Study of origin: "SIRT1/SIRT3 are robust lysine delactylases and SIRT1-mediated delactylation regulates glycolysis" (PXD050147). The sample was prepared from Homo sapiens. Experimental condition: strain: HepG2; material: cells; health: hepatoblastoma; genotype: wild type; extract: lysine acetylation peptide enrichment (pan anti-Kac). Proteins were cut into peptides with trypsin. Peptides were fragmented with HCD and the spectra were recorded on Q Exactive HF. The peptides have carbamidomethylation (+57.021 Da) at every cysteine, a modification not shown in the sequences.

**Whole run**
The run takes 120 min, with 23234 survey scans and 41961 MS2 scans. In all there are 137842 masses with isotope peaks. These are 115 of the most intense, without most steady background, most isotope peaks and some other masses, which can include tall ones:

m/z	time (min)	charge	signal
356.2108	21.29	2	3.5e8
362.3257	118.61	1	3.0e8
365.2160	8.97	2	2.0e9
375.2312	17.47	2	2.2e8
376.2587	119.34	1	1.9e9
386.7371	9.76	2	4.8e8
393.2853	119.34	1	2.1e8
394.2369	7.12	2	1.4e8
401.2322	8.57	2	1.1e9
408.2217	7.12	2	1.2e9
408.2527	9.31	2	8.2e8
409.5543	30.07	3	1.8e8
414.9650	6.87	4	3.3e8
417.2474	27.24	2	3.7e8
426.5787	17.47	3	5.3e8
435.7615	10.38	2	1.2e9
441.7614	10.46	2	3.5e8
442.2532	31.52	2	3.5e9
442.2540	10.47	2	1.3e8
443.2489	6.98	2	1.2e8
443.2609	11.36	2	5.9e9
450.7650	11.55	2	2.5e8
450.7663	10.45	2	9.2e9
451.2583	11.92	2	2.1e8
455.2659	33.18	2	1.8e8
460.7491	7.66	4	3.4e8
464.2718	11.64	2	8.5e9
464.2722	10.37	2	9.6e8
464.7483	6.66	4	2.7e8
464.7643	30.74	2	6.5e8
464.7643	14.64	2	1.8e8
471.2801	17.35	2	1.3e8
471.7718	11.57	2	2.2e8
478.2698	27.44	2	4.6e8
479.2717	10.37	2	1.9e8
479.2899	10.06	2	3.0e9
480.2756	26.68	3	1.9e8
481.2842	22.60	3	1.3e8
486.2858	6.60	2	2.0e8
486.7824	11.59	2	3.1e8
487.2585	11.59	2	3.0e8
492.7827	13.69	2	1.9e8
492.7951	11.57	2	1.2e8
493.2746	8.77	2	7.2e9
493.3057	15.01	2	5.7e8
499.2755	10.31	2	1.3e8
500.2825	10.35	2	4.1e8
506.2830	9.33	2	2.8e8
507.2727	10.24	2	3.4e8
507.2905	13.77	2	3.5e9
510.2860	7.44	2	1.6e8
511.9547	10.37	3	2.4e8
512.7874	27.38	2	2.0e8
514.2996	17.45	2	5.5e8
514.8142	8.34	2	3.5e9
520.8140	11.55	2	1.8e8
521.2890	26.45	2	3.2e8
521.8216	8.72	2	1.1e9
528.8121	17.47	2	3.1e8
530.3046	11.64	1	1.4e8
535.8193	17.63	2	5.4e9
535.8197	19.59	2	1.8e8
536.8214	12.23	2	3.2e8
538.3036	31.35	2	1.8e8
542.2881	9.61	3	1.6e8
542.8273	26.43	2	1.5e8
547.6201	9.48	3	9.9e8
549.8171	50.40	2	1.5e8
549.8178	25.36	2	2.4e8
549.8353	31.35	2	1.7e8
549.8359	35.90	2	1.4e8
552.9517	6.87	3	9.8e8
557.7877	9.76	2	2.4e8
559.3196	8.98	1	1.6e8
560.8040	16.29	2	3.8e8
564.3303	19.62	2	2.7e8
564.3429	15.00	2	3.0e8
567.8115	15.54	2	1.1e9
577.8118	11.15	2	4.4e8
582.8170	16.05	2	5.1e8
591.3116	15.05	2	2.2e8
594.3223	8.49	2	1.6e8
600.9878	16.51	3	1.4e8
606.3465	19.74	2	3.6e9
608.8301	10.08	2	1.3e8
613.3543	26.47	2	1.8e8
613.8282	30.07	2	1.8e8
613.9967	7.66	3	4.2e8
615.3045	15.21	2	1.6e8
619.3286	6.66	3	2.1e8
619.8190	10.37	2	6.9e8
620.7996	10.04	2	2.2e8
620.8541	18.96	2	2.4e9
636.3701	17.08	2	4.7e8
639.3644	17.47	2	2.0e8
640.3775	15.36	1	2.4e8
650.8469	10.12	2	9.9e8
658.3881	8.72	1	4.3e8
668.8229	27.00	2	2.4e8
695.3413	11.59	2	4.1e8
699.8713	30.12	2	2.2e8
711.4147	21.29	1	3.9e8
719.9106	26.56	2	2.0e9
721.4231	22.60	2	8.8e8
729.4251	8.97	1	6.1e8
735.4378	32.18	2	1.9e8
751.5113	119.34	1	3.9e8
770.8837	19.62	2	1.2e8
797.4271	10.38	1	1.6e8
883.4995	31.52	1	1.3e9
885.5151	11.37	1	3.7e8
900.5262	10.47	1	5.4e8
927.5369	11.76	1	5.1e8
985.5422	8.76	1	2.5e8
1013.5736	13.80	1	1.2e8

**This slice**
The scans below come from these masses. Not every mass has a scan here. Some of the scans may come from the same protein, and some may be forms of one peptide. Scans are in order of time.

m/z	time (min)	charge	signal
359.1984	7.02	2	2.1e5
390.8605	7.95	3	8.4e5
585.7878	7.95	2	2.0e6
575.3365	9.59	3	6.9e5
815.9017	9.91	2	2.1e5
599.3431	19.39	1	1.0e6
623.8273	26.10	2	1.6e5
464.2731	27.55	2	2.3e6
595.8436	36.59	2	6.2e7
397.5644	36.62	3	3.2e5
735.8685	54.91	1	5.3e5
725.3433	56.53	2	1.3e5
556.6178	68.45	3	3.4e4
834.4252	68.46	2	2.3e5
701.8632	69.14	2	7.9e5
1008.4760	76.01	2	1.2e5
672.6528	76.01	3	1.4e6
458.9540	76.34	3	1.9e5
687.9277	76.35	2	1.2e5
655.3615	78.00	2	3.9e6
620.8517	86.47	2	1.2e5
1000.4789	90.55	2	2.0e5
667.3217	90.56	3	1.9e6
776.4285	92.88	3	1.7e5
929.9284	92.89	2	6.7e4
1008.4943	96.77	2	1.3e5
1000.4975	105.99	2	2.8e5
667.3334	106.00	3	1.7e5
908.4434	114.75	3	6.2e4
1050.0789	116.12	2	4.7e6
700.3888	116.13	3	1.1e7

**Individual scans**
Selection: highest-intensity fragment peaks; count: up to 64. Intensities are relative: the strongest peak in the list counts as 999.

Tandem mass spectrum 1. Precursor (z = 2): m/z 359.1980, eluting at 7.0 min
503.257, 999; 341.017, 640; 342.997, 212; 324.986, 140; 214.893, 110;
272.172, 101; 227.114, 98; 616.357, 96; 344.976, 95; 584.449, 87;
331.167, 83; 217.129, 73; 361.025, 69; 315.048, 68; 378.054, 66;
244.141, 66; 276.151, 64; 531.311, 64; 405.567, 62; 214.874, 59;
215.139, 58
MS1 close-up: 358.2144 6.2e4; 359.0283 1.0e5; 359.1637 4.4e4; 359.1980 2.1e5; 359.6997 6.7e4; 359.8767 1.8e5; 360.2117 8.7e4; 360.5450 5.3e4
Peak labels: 272.17 (y2); 503.26 (y5); 215.14 (b2)
Assignment: TLSGSPR (about even, 60%)
From: CDK5 and ABL1 enzyme substrate 1 (CABLES1, Q8TDN4) (or a close relative), if the peptide is right

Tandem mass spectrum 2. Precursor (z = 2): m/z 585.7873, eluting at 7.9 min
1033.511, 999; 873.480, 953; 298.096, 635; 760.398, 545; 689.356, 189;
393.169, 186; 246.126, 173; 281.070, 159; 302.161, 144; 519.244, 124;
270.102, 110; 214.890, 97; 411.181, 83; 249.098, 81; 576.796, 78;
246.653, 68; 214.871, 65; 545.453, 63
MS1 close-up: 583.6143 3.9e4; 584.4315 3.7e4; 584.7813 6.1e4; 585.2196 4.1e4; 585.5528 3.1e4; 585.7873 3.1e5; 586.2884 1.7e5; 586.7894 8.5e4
Peak labels: 689.36 (y5); 760.40 (y6); 873.48 (y7); 1033.51 (y8); 298.10 (b2); 411.18 (b3); 393.17 (b3-H2O); 270.10 (a2)
Assignment: HCIAK(+42.01)SQER (almost certain, 99%)
From: Argininosuccinate synthase (ASS1, P00966)

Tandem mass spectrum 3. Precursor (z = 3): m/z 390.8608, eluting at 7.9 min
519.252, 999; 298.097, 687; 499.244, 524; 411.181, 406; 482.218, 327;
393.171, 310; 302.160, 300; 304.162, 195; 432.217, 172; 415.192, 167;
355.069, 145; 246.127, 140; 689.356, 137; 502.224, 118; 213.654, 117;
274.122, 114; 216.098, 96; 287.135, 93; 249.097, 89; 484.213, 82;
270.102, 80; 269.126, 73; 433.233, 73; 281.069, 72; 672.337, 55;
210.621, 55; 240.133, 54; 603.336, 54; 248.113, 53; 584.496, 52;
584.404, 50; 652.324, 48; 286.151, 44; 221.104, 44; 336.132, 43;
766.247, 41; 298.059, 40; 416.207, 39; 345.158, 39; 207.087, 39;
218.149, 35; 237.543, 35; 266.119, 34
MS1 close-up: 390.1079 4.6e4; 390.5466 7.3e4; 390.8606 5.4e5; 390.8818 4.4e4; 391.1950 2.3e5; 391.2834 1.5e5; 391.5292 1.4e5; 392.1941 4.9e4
The same neutral mass as scan 2, at another charge and at about the same time. Shared peaks include that scan's b2, b3 and y5.
Peak labels: 304.16 (y2); 432.22 (y3); 519.25 (y4); 689.36 (y5); 298.10 (b2); 411.18 (b3); 482.22 (b4); 652.32 (b5); 286.15 (y2-H2O); 287.14 (y2-NH3); 415.19 (y3-NH3); 502.22 (y4-NH3); 672.34 (y5-NH3); 393.17 (b3-H2O); 270.10 (a2); 216.10 (int(SQ)); 246.13 (int(CI-CO)); 274.12 (int(CI)); 345.16 (int(CIA))
Assignment: HCIAK(+42.01)SQER (almost certain, 99%)
From: Argininosuccinate synthase (ASS1, P00966)

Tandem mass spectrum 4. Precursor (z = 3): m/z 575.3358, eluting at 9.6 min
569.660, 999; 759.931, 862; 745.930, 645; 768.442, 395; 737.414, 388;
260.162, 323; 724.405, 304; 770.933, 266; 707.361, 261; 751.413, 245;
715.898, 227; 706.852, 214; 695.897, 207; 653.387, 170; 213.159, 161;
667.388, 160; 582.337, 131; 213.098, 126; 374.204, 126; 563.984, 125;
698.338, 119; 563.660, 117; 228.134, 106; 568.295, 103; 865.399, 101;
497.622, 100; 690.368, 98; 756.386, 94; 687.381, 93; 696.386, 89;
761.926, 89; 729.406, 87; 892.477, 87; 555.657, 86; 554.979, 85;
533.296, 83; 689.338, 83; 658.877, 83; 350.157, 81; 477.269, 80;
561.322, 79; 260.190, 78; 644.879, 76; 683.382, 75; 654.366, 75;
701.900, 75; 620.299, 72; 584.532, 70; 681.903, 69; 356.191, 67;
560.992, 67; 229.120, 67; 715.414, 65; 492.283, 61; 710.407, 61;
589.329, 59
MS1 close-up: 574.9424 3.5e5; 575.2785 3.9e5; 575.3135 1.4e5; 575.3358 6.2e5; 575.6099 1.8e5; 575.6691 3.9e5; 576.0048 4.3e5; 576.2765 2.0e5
Peak labels: -
Assignment: none found

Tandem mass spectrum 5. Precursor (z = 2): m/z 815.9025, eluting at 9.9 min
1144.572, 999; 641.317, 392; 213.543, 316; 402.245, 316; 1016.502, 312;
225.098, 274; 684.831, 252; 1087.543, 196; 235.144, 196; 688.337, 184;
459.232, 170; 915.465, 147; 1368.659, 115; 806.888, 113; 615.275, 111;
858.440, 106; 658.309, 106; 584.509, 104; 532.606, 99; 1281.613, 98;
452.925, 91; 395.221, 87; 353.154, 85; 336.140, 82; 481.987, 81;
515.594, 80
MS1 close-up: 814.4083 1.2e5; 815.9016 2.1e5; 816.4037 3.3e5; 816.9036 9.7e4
Peak labels: 402.25 (y3); 688.34 (y6); 858.44 (y7); 915.47 (y8); 1016.50 (y9); 1087.54 (y10); 1144.57 (y11); 1281.61 (y12); 641.32 (y12^2); 1368.66 (y13); 684.83 (y13^2); 615.28 (b12^2); 235.14 (a2); 806.89 (p-H2O^2); 225.10 (int(SH)); 353.15 (int(SHGA))
Assignment: YVSHGATGK(+42.01)GNDQVR (almost certain, 99%)
From: Argininosuccinate synthase (ASS1, P00966)

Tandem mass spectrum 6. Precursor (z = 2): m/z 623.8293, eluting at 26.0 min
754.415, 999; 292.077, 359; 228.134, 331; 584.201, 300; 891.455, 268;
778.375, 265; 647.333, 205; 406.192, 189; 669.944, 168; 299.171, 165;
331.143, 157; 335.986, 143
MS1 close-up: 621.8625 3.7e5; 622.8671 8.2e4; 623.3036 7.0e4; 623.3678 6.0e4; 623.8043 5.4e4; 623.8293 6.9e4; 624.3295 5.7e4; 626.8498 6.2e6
Peak labels: 406.19 (y4); 647.33 (y6); 778.38 (y7); 891.46 (y8); 228.13 (b2); 299.17 (int(AK(+42.01)G))
Assignment: VQQLMAK(+42.01)GSDK (almost certain, 99%)
From: Eukaryotic translation initiation factor 4 gamma 1 (EIF4G1, Q04637)

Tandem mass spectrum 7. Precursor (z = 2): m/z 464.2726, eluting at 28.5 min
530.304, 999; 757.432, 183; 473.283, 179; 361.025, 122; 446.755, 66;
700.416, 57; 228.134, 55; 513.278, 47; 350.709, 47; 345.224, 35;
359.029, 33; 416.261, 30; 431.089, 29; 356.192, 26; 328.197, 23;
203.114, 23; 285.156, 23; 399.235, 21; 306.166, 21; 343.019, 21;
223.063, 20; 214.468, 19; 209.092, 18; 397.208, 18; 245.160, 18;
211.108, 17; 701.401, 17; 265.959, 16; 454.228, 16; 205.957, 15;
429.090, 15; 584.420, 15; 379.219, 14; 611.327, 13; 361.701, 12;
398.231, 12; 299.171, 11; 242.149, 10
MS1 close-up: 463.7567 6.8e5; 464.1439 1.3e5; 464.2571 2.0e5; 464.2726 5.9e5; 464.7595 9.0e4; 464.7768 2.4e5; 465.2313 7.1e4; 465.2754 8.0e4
Peak labels: -
Assignment: none found

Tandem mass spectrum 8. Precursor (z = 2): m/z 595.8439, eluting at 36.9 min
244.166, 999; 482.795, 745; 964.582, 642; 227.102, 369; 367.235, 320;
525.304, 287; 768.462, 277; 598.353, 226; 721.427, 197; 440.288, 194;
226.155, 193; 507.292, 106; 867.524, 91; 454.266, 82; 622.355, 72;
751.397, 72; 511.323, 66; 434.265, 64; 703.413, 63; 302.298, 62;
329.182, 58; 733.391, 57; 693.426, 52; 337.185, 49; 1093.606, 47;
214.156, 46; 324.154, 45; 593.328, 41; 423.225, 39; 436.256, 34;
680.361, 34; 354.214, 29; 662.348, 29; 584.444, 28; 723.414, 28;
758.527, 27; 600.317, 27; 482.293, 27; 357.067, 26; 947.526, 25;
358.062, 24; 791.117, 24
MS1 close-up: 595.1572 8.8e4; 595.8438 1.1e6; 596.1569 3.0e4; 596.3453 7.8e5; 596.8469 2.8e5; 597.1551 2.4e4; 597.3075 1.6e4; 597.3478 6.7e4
Peak labels: 244.17 (y2); 440.29 (y4); 511.32 (y5); 598.35 (y6); 768.46 (y7); 867.52 (y8); 434.27 (y8^2); 964.58 (y9); 482.80 (y9^2); 1093.61 (y10); 227.10 (b2); 324.15 (b3); 423.23 (b4); 593.33 (b5); 680.36 (b6); 751.40 (b7); 947.53 (b9); 226.16 (y2-H2O); 662.35 (b6-H2O); 733.39 (b7-H2O); 329.18 (int(K(+42.01)SA)); 367.24 (int(PVK(+42.01))); 454.27 (int(PVK(+42.01)S)); 525.30 (int(PVK(+42.01)SA)); 622.36 (int(PVK(+42.01)SAP))
Assignment: PEPVK(+42.01)SAPVPK (almost certain, 99%)
From: Histone H2B type 1-M (H2BC14, Q99879)

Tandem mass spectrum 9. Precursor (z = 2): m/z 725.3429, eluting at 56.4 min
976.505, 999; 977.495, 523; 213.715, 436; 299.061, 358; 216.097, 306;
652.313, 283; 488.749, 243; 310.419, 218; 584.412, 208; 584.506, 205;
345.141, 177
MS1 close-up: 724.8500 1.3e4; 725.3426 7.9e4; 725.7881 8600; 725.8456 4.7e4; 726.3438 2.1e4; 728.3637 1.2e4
Peak labels: 652.31 (y5); 976.51 (y8); 488.75 (y8^2); 216.10 (b2); 345.14 (b3)
Assignment: SQEEPGK(+42.01)GSFWR (highly likely, 90%)
From: Forkhead box protein K2 (FOXK2, Q01167) (or a close relative)

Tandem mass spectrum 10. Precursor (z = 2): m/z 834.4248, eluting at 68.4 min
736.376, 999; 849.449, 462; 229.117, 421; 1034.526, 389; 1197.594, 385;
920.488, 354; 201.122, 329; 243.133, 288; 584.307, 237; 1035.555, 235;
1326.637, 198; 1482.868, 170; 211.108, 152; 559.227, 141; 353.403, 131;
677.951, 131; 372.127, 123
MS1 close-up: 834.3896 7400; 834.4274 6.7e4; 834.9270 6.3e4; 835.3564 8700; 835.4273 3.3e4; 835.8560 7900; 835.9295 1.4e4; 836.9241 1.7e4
Peak labels: 736.38 (y6); 849.45 (y7); 920.49 (y8); 1034.53 (y9); 1197.59 (y10); 1326.64 (y11); 229.12 (b2); 211.11 (b2-H2O); 201.12 (a2); 243.13 (int(LE))
Assignment: EVLEYNAIGGK(+42.01)YNR (almost certain, 99%)
From: Farnesyl pyrophosphate synthase (FDPS, P14324)

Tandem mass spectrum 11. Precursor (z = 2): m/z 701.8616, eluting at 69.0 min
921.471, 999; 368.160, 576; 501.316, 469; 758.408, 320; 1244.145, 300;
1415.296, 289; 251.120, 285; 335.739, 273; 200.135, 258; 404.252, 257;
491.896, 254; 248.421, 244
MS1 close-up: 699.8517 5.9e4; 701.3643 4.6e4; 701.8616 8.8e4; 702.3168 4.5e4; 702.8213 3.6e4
Peak labels: 501.32 (y4); 758.41 (y6); 921.47 (y7); 368.16 (b3)
Assignment: GFYIYQEGVK(+42.01)R picked at isotope +1 (highly likely, 90%)
From: Trifunctional enzyme subunit alpha, mitochondrial (HADHA, P40939)

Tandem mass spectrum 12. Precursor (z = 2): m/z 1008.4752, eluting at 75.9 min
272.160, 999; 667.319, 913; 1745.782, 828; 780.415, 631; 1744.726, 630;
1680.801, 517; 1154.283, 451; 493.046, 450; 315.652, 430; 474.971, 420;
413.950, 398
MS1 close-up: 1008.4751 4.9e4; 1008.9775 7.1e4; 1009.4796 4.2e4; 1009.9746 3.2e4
Peak labels: 667.32 (y5); 780.42 (y6); 272.16 (b2); 1680.80 (y14-CH4SO)
Assignment: TK(+42.01)PSDEEM(+15.99)LFIYGHYK (about even, 55%)
From: Acyl-CoA-binding protein (DBI, P07108), if the peptide is right

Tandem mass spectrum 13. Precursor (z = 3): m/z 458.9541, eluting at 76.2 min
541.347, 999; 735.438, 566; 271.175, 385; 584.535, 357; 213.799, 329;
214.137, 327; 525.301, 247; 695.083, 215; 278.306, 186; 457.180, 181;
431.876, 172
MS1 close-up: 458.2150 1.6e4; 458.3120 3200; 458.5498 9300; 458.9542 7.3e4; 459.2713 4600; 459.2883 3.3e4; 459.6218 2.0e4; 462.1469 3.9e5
Peak labels: 541.35 (y4); 271.18 (y4^2); 525.30 (b5); 735.44 (b7); 214.14 (y3-NH3^2)
Assignment: KGPELPLVPVK(+42.01)R (highly likely, 90%)
From: U5 small nuclear ribonucleoprotein 40 kDa protein (SNRNP40, Q96DI7)

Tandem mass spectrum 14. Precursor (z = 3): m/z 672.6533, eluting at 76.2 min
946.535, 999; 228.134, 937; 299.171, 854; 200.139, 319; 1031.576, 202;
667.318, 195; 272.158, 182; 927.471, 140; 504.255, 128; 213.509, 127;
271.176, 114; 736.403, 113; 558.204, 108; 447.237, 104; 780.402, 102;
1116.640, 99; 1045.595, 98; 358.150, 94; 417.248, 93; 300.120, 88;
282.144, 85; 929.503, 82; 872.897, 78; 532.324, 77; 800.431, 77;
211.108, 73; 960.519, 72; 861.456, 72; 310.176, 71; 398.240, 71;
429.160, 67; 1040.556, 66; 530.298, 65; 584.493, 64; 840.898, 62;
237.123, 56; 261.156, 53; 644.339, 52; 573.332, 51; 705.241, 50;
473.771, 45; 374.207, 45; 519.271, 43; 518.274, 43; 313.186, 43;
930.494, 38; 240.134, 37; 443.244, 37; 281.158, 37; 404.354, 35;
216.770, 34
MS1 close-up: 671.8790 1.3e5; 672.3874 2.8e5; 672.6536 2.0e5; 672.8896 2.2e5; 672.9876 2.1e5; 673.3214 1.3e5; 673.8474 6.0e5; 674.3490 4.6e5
Peak labels: 310.18 (y2); 447.24 (y3); 504.26 (y4); 667.32 (y5); 780.40 (y6); 927.47 (y7); 1040.56 (y8); 872.90 (y14^2); 272.16 (b2); 840.90 (y14-CH4SO^2)
Assignment: TK(+42.01)PSDEEM(+15.99)LFIYGHYK (almost certain, 98%)
From: Acyl-CoA-binding protein (DBI, P07108)

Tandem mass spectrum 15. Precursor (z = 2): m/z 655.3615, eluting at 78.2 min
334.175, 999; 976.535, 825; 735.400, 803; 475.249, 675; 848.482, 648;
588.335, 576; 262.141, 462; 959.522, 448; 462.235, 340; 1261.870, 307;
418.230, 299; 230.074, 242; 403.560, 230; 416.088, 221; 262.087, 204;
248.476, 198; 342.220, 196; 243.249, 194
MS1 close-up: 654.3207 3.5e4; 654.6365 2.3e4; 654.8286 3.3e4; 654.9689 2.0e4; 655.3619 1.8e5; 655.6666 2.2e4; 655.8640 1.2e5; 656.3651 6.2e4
Peak labels: 262.14 (y2); 418.23 (y4); 475.25 (y5); 588.34 (y6); 735.40 (y7); 848.48 (y8); 976.54 (y9); 334.18 (b2); 462.24 (b3); 959.52 (y9-NH3)
Assignment: YK(+42.01)QIFLGGVDK (almost certain, 99%)
From: ADP/ATP translocase 2 (SLC25A5, P05141) (or a close relative)

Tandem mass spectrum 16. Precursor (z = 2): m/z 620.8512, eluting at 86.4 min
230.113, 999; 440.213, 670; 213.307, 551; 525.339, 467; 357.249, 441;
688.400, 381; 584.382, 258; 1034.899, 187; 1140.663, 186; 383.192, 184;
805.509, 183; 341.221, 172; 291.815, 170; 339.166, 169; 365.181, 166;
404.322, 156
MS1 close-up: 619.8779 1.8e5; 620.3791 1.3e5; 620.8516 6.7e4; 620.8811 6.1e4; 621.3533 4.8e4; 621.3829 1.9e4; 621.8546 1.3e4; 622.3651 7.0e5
Peak labels: 357.25 (y3); 525.34 (y5); 688.40 (y6); 383.19 (b3); 440.21 (b4); 365.18 (b3-H2O)
Assignment: (-17.03)-QTK(+42.01)GLYPAPLK (almost certain, 99%)
From: Trifunctional enzyme subunit alpha, mitochondrial (HADHA, P40939)

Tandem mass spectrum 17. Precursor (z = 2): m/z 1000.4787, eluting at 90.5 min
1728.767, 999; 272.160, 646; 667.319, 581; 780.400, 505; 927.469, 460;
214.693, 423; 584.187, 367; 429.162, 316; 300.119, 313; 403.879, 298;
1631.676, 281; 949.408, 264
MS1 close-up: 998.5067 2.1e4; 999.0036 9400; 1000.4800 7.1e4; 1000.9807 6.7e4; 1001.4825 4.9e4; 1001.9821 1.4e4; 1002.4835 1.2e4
Against scan 14, this peptide measures about 16.00 Da lighter. Recurring here: scan 14's b2, y5, y6 and y7.
Peak labels: 667.32 (y5); 780.40 (y6); 927.47 (y7); 272.16 (b2); 300.12 (int(PSD)); 429.16 (int(PSDE))
Assignment: TK(+42.01)PSDEEMLFIYGHYK (highly likely, 90%)
From: Acyl-CoA-binding protein (DBI, P07108)

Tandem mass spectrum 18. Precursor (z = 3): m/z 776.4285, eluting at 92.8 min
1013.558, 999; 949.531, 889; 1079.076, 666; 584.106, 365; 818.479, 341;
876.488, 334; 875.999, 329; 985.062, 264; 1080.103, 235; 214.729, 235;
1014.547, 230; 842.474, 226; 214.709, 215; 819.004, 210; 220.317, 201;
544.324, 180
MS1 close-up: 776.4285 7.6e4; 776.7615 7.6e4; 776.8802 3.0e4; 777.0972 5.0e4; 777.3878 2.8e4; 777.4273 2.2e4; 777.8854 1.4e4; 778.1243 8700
Peak labels: 544.32 (y5); 842.47 (y9); 818.48 (y16^2); 876.00 (y17^2); 949.53 (y18^2); 985.06 (y19^2); 1013.56 (y20^2); 1079.08 (y21^2)
Assignment: VAMGAFDK(+42.01)TRPVVAAGAVGLAQR (highly likely, 90%)
From: Medium-chain specific acyl-CoA dehydrogenase, mitochondrial (ACADM, P11310)

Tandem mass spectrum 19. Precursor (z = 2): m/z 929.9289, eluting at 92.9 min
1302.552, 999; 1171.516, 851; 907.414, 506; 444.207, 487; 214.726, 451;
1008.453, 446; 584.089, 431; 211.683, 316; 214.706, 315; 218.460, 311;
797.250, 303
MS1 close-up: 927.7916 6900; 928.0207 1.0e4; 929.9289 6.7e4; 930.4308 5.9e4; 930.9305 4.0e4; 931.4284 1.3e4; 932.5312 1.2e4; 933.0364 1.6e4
Peak labels: 907.41 (y7); 1008.45 (y8); 1171.52 (y9); 1302.55 (y10); 444.21 (b4)
Assignment: K(+42.01)GTDIMYTGTLDCWR (highly likely, 90%)
From: ADP/ATP translocase 2 (SLC25A5, P05141)

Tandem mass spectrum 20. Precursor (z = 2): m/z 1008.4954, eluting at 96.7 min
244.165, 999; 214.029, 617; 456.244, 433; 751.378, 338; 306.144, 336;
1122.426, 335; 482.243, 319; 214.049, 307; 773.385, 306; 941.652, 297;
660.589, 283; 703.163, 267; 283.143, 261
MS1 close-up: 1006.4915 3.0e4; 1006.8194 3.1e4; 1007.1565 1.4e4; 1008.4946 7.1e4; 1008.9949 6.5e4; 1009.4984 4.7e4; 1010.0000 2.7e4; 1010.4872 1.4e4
Peak labels: 244.17 (y2); 456.24 (y4); 773.39 (y7); 306.14 (b3)
Assignment: AAYFGIYDTAK(+42.01)GM(+15.99)LPDPK (about even, 60%)
From: ADP/ATP translocase 2 (SLC25A5, P05141), if the peptide is right

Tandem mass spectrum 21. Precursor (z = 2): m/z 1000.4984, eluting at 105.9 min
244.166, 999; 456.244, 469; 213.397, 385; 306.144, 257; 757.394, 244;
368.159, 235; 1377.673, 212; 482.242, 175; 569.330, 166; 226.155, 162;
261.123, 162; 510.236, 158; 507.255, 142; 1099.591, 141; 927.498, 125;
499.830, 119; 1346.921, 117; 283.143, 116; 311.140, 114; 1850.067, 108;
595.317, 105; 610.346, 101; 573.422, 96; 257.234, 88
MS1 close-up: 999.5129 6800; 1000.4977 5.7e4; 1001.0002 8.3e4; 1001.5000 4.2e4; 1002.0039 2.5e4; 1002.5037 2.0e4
Peak labels: 244.17 (y2); 456.24 (y4); 569.33 (y5); 757.39 (y7); 927.50 (y8); 1099.59 (y10); 1377.67 (y12); 306.14 (b3); 510.24 (b5); 226.16 (y2-H2O); 482.24 (a5); 283.14 (int(YF-CO)); 311.14 (int(YF)); 368.16 (int(YFG))
Assignment: AAYFGIYDTAK(+42.01)GMLPDPK (almost certain, 99%)
From: ADP/ATP translocase 2 (SLC25A5, P05141)

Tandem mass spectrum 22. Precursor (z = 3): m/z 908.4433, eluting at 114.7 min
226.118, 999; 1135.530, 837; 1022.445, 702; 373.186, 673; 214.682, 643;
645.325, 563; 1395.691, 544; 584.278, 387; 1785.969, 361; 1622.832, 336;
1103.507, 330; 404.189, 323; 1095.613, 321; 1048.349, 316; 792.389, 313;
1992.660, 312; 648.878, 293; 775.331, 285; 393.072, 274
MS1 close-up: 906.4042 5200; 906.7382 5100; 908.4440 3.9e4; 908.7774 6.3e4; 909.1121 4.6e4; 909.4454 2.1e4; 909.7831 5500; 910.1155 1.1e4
Peak labels: 404.19 (y3); 645.33 (y5); 792.39 (y6); 1022.45 (y8); 1135.53 (y9); 1395.69 (y11); 775.33 (b8); 1103.51 (b11); 226.12 (int(PQ)); 373.19 (int(PQF))
Assignment: GATGCGK(+42.01)TTQVPQFILDDFIQNDR (more likely than not, 80%) / (+42.01)-GATGCGKTTQVPQFILDDFIQNDR (less likely, 5%)
From: ATP-dependent RNA helicase A (DHX9, Q08211)

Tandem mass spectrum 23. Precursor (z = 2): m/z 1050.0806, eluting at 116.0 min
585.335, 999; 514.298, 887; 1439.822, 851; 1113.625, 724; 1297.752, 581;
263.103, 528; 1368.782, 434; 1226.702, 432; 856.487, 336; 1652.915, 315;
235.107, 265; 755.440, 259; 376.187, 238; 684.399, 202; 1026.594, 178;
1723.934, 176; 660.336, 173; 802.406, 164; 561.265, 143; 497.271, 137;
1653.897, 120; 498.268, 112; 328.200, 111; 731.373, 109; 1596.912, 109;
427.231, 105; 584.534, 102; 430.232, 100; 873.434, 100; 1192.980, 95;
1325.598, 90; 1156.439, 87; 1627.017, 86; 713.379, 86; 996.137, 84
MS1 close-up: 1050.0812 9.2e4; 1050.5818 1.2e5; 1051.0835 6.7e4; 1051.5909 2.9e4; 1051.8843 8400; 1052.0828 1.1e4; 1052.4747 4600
Peak labels: 514.30 (y4); 585.34 (y5); 684.40 (y6); 755.44 (y7); 856.49 (y8); 1026.59 (y9); 1113.63 (y10); 1226.70 (y11); 1297.75 (y12); 1368.78 (y13); 1439.82 (y14); 1652.92 (y17); 263.10 (b2); 376.19 (b3); 561.27 (b6); 660.34 (b7); 731.37 (b8); 802.41 (b9); 873.43 (b10); 497.27 (y4-NH3); 235.11 (a2); 430.23 (int(SK(+42.01)TA))
Assignment: DFLAGGVAAAISK(+42.01)TAVAPIER (almost certain, 99%)
From: ADP/ATP translocase 2 (SLC25A5, P05141)

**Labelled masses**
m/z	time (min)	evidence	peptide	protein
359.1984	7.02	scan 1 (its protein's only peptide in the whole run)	TLSGSPR (uncertain)	CABLES1 (or a close relative), if the peptide is right (rests on one peptide)
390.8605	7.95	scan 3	HCIAK(+42.01)SQER	ASS1
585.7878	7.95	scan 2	HCIAK(+42.01)SQER	ASS1
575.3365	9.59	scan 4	unassigned	-
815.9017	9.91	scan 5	YVSHGATGK(+42.01)GNDQVR	ASS1
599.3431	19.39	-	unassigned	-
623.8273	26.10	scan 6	VQQLMAK(+42.01)GSDK	EIF4G1
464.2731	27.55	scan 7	unassigned	-
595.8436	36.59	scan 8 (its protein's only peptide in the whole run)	PEPVK(+42.01)SAPVPK	H2BC14 (rests on one peptide)
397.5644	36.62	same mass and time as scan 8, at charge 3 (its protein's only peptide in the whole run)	PEPVK(+42.01)SAPVPK	H2BC14 (rests on one peptide)
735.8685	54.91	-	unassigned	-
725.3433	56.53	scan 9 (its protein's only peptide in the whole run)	SQEEPGK(+42.01)GSFWR	FOXK2 (or a close relative) (rests on one peptide)
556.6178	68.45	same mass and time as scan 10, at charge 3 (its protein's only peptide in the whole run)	EVLEYNAIGGK(+42.01)YNR	FDPS (rests on one peptide)
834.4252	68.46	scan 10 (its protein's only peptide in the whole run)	EVLEYNAIGGK(+42.01)YNR	FDPS (rests on one peptide)
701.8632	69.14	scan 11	GFYIYQEGVK(+42.01)R picked at isotope +1	HADHA
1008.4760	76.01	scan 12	TK(+42.01)PSDEEM(+15.99)LFIYGHYK (uncertain)	DBI, if the peptide is right
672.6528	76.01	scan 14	TK(+42.01)PSDEEM(+15.99)LFIYGHYK	DBI
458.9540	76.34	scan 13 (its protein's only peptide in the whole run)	KGPELPLVPVK(+42.01)R	SNRNP40 (rests on one peptide)
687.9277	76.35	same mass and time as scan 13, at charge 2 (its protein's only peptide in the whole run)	KGPELPLVPVK(+42.01)R	SNRNP40 (rests on one peptide)
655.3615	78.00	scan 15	YK(+42.01)QIFLGGVDK	SLC25A5 (or a close relative)
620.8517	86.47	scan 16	(-17.03)-QTK(+42.01)GLYPAPLK	HADHA
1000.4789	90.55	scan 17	TK(+42.01)PSDEEMLFIYGHYK	DBI
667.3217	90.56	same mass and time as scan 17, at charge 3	TK(+42.01)PSDEEMLFIYGHYK	DBI
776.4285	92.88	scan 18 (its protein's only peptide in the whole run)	VAMGAFDK(+42.01)TRPVVAAGAVGLAQR	ACADM (rests on one peptide)
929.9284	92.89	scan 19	K(+42.01)GTDIMYTGTLDCWR	SLC25A5
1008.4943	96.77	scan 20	AAYFGIYDTAK(+42.01)GM(+15.99)LPDPK (uncertain)	SLC25A5, if the peptide is right
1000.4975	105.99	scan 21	AAYFGIYDTAK(+42.01)GMLPDPK	SLC25A5
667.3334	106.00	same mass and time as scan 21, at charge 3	AAYFGIYDTAK(+42.01)GMLPDPK	SLC25A5
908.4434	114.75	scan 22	GATGCGK(+42.01)TTQVPQFILDDFIQNDR (site uncertain)	DHX9
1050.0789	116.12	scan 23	DFLAGGVAAAISK(+42.01)TAVAPIER	SLC25A5
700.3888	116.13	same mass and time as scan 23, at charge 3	DFLAGGVAAAISK(+42.01)TAVAPIER	SLC25A5

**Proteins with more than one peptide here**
- Scans 2, 3 and 5: 2 peptides of Argininosuccinate synthase (ASS1, P00966). These scans cover residues 113-127 and 336-344 of its 412 residues.
- Scans 11 and 16: 2 peptides of Trifunctional enzyme subunit alpha, mitochondrial (HADHA, P40939). These scans cover residues 293-303 and 635-645 of its 763 residues.
- Scans 15, 19, 21 and 23: 4 peptides of ADP/ATP translocase 2 (SLC25A5, P05141). These scans cover residues 11-31, 95-105, 189-206 and 245-259 of its 298 residues. 1 of the peptides could also come from a close relative. Scan 20 may belong here too.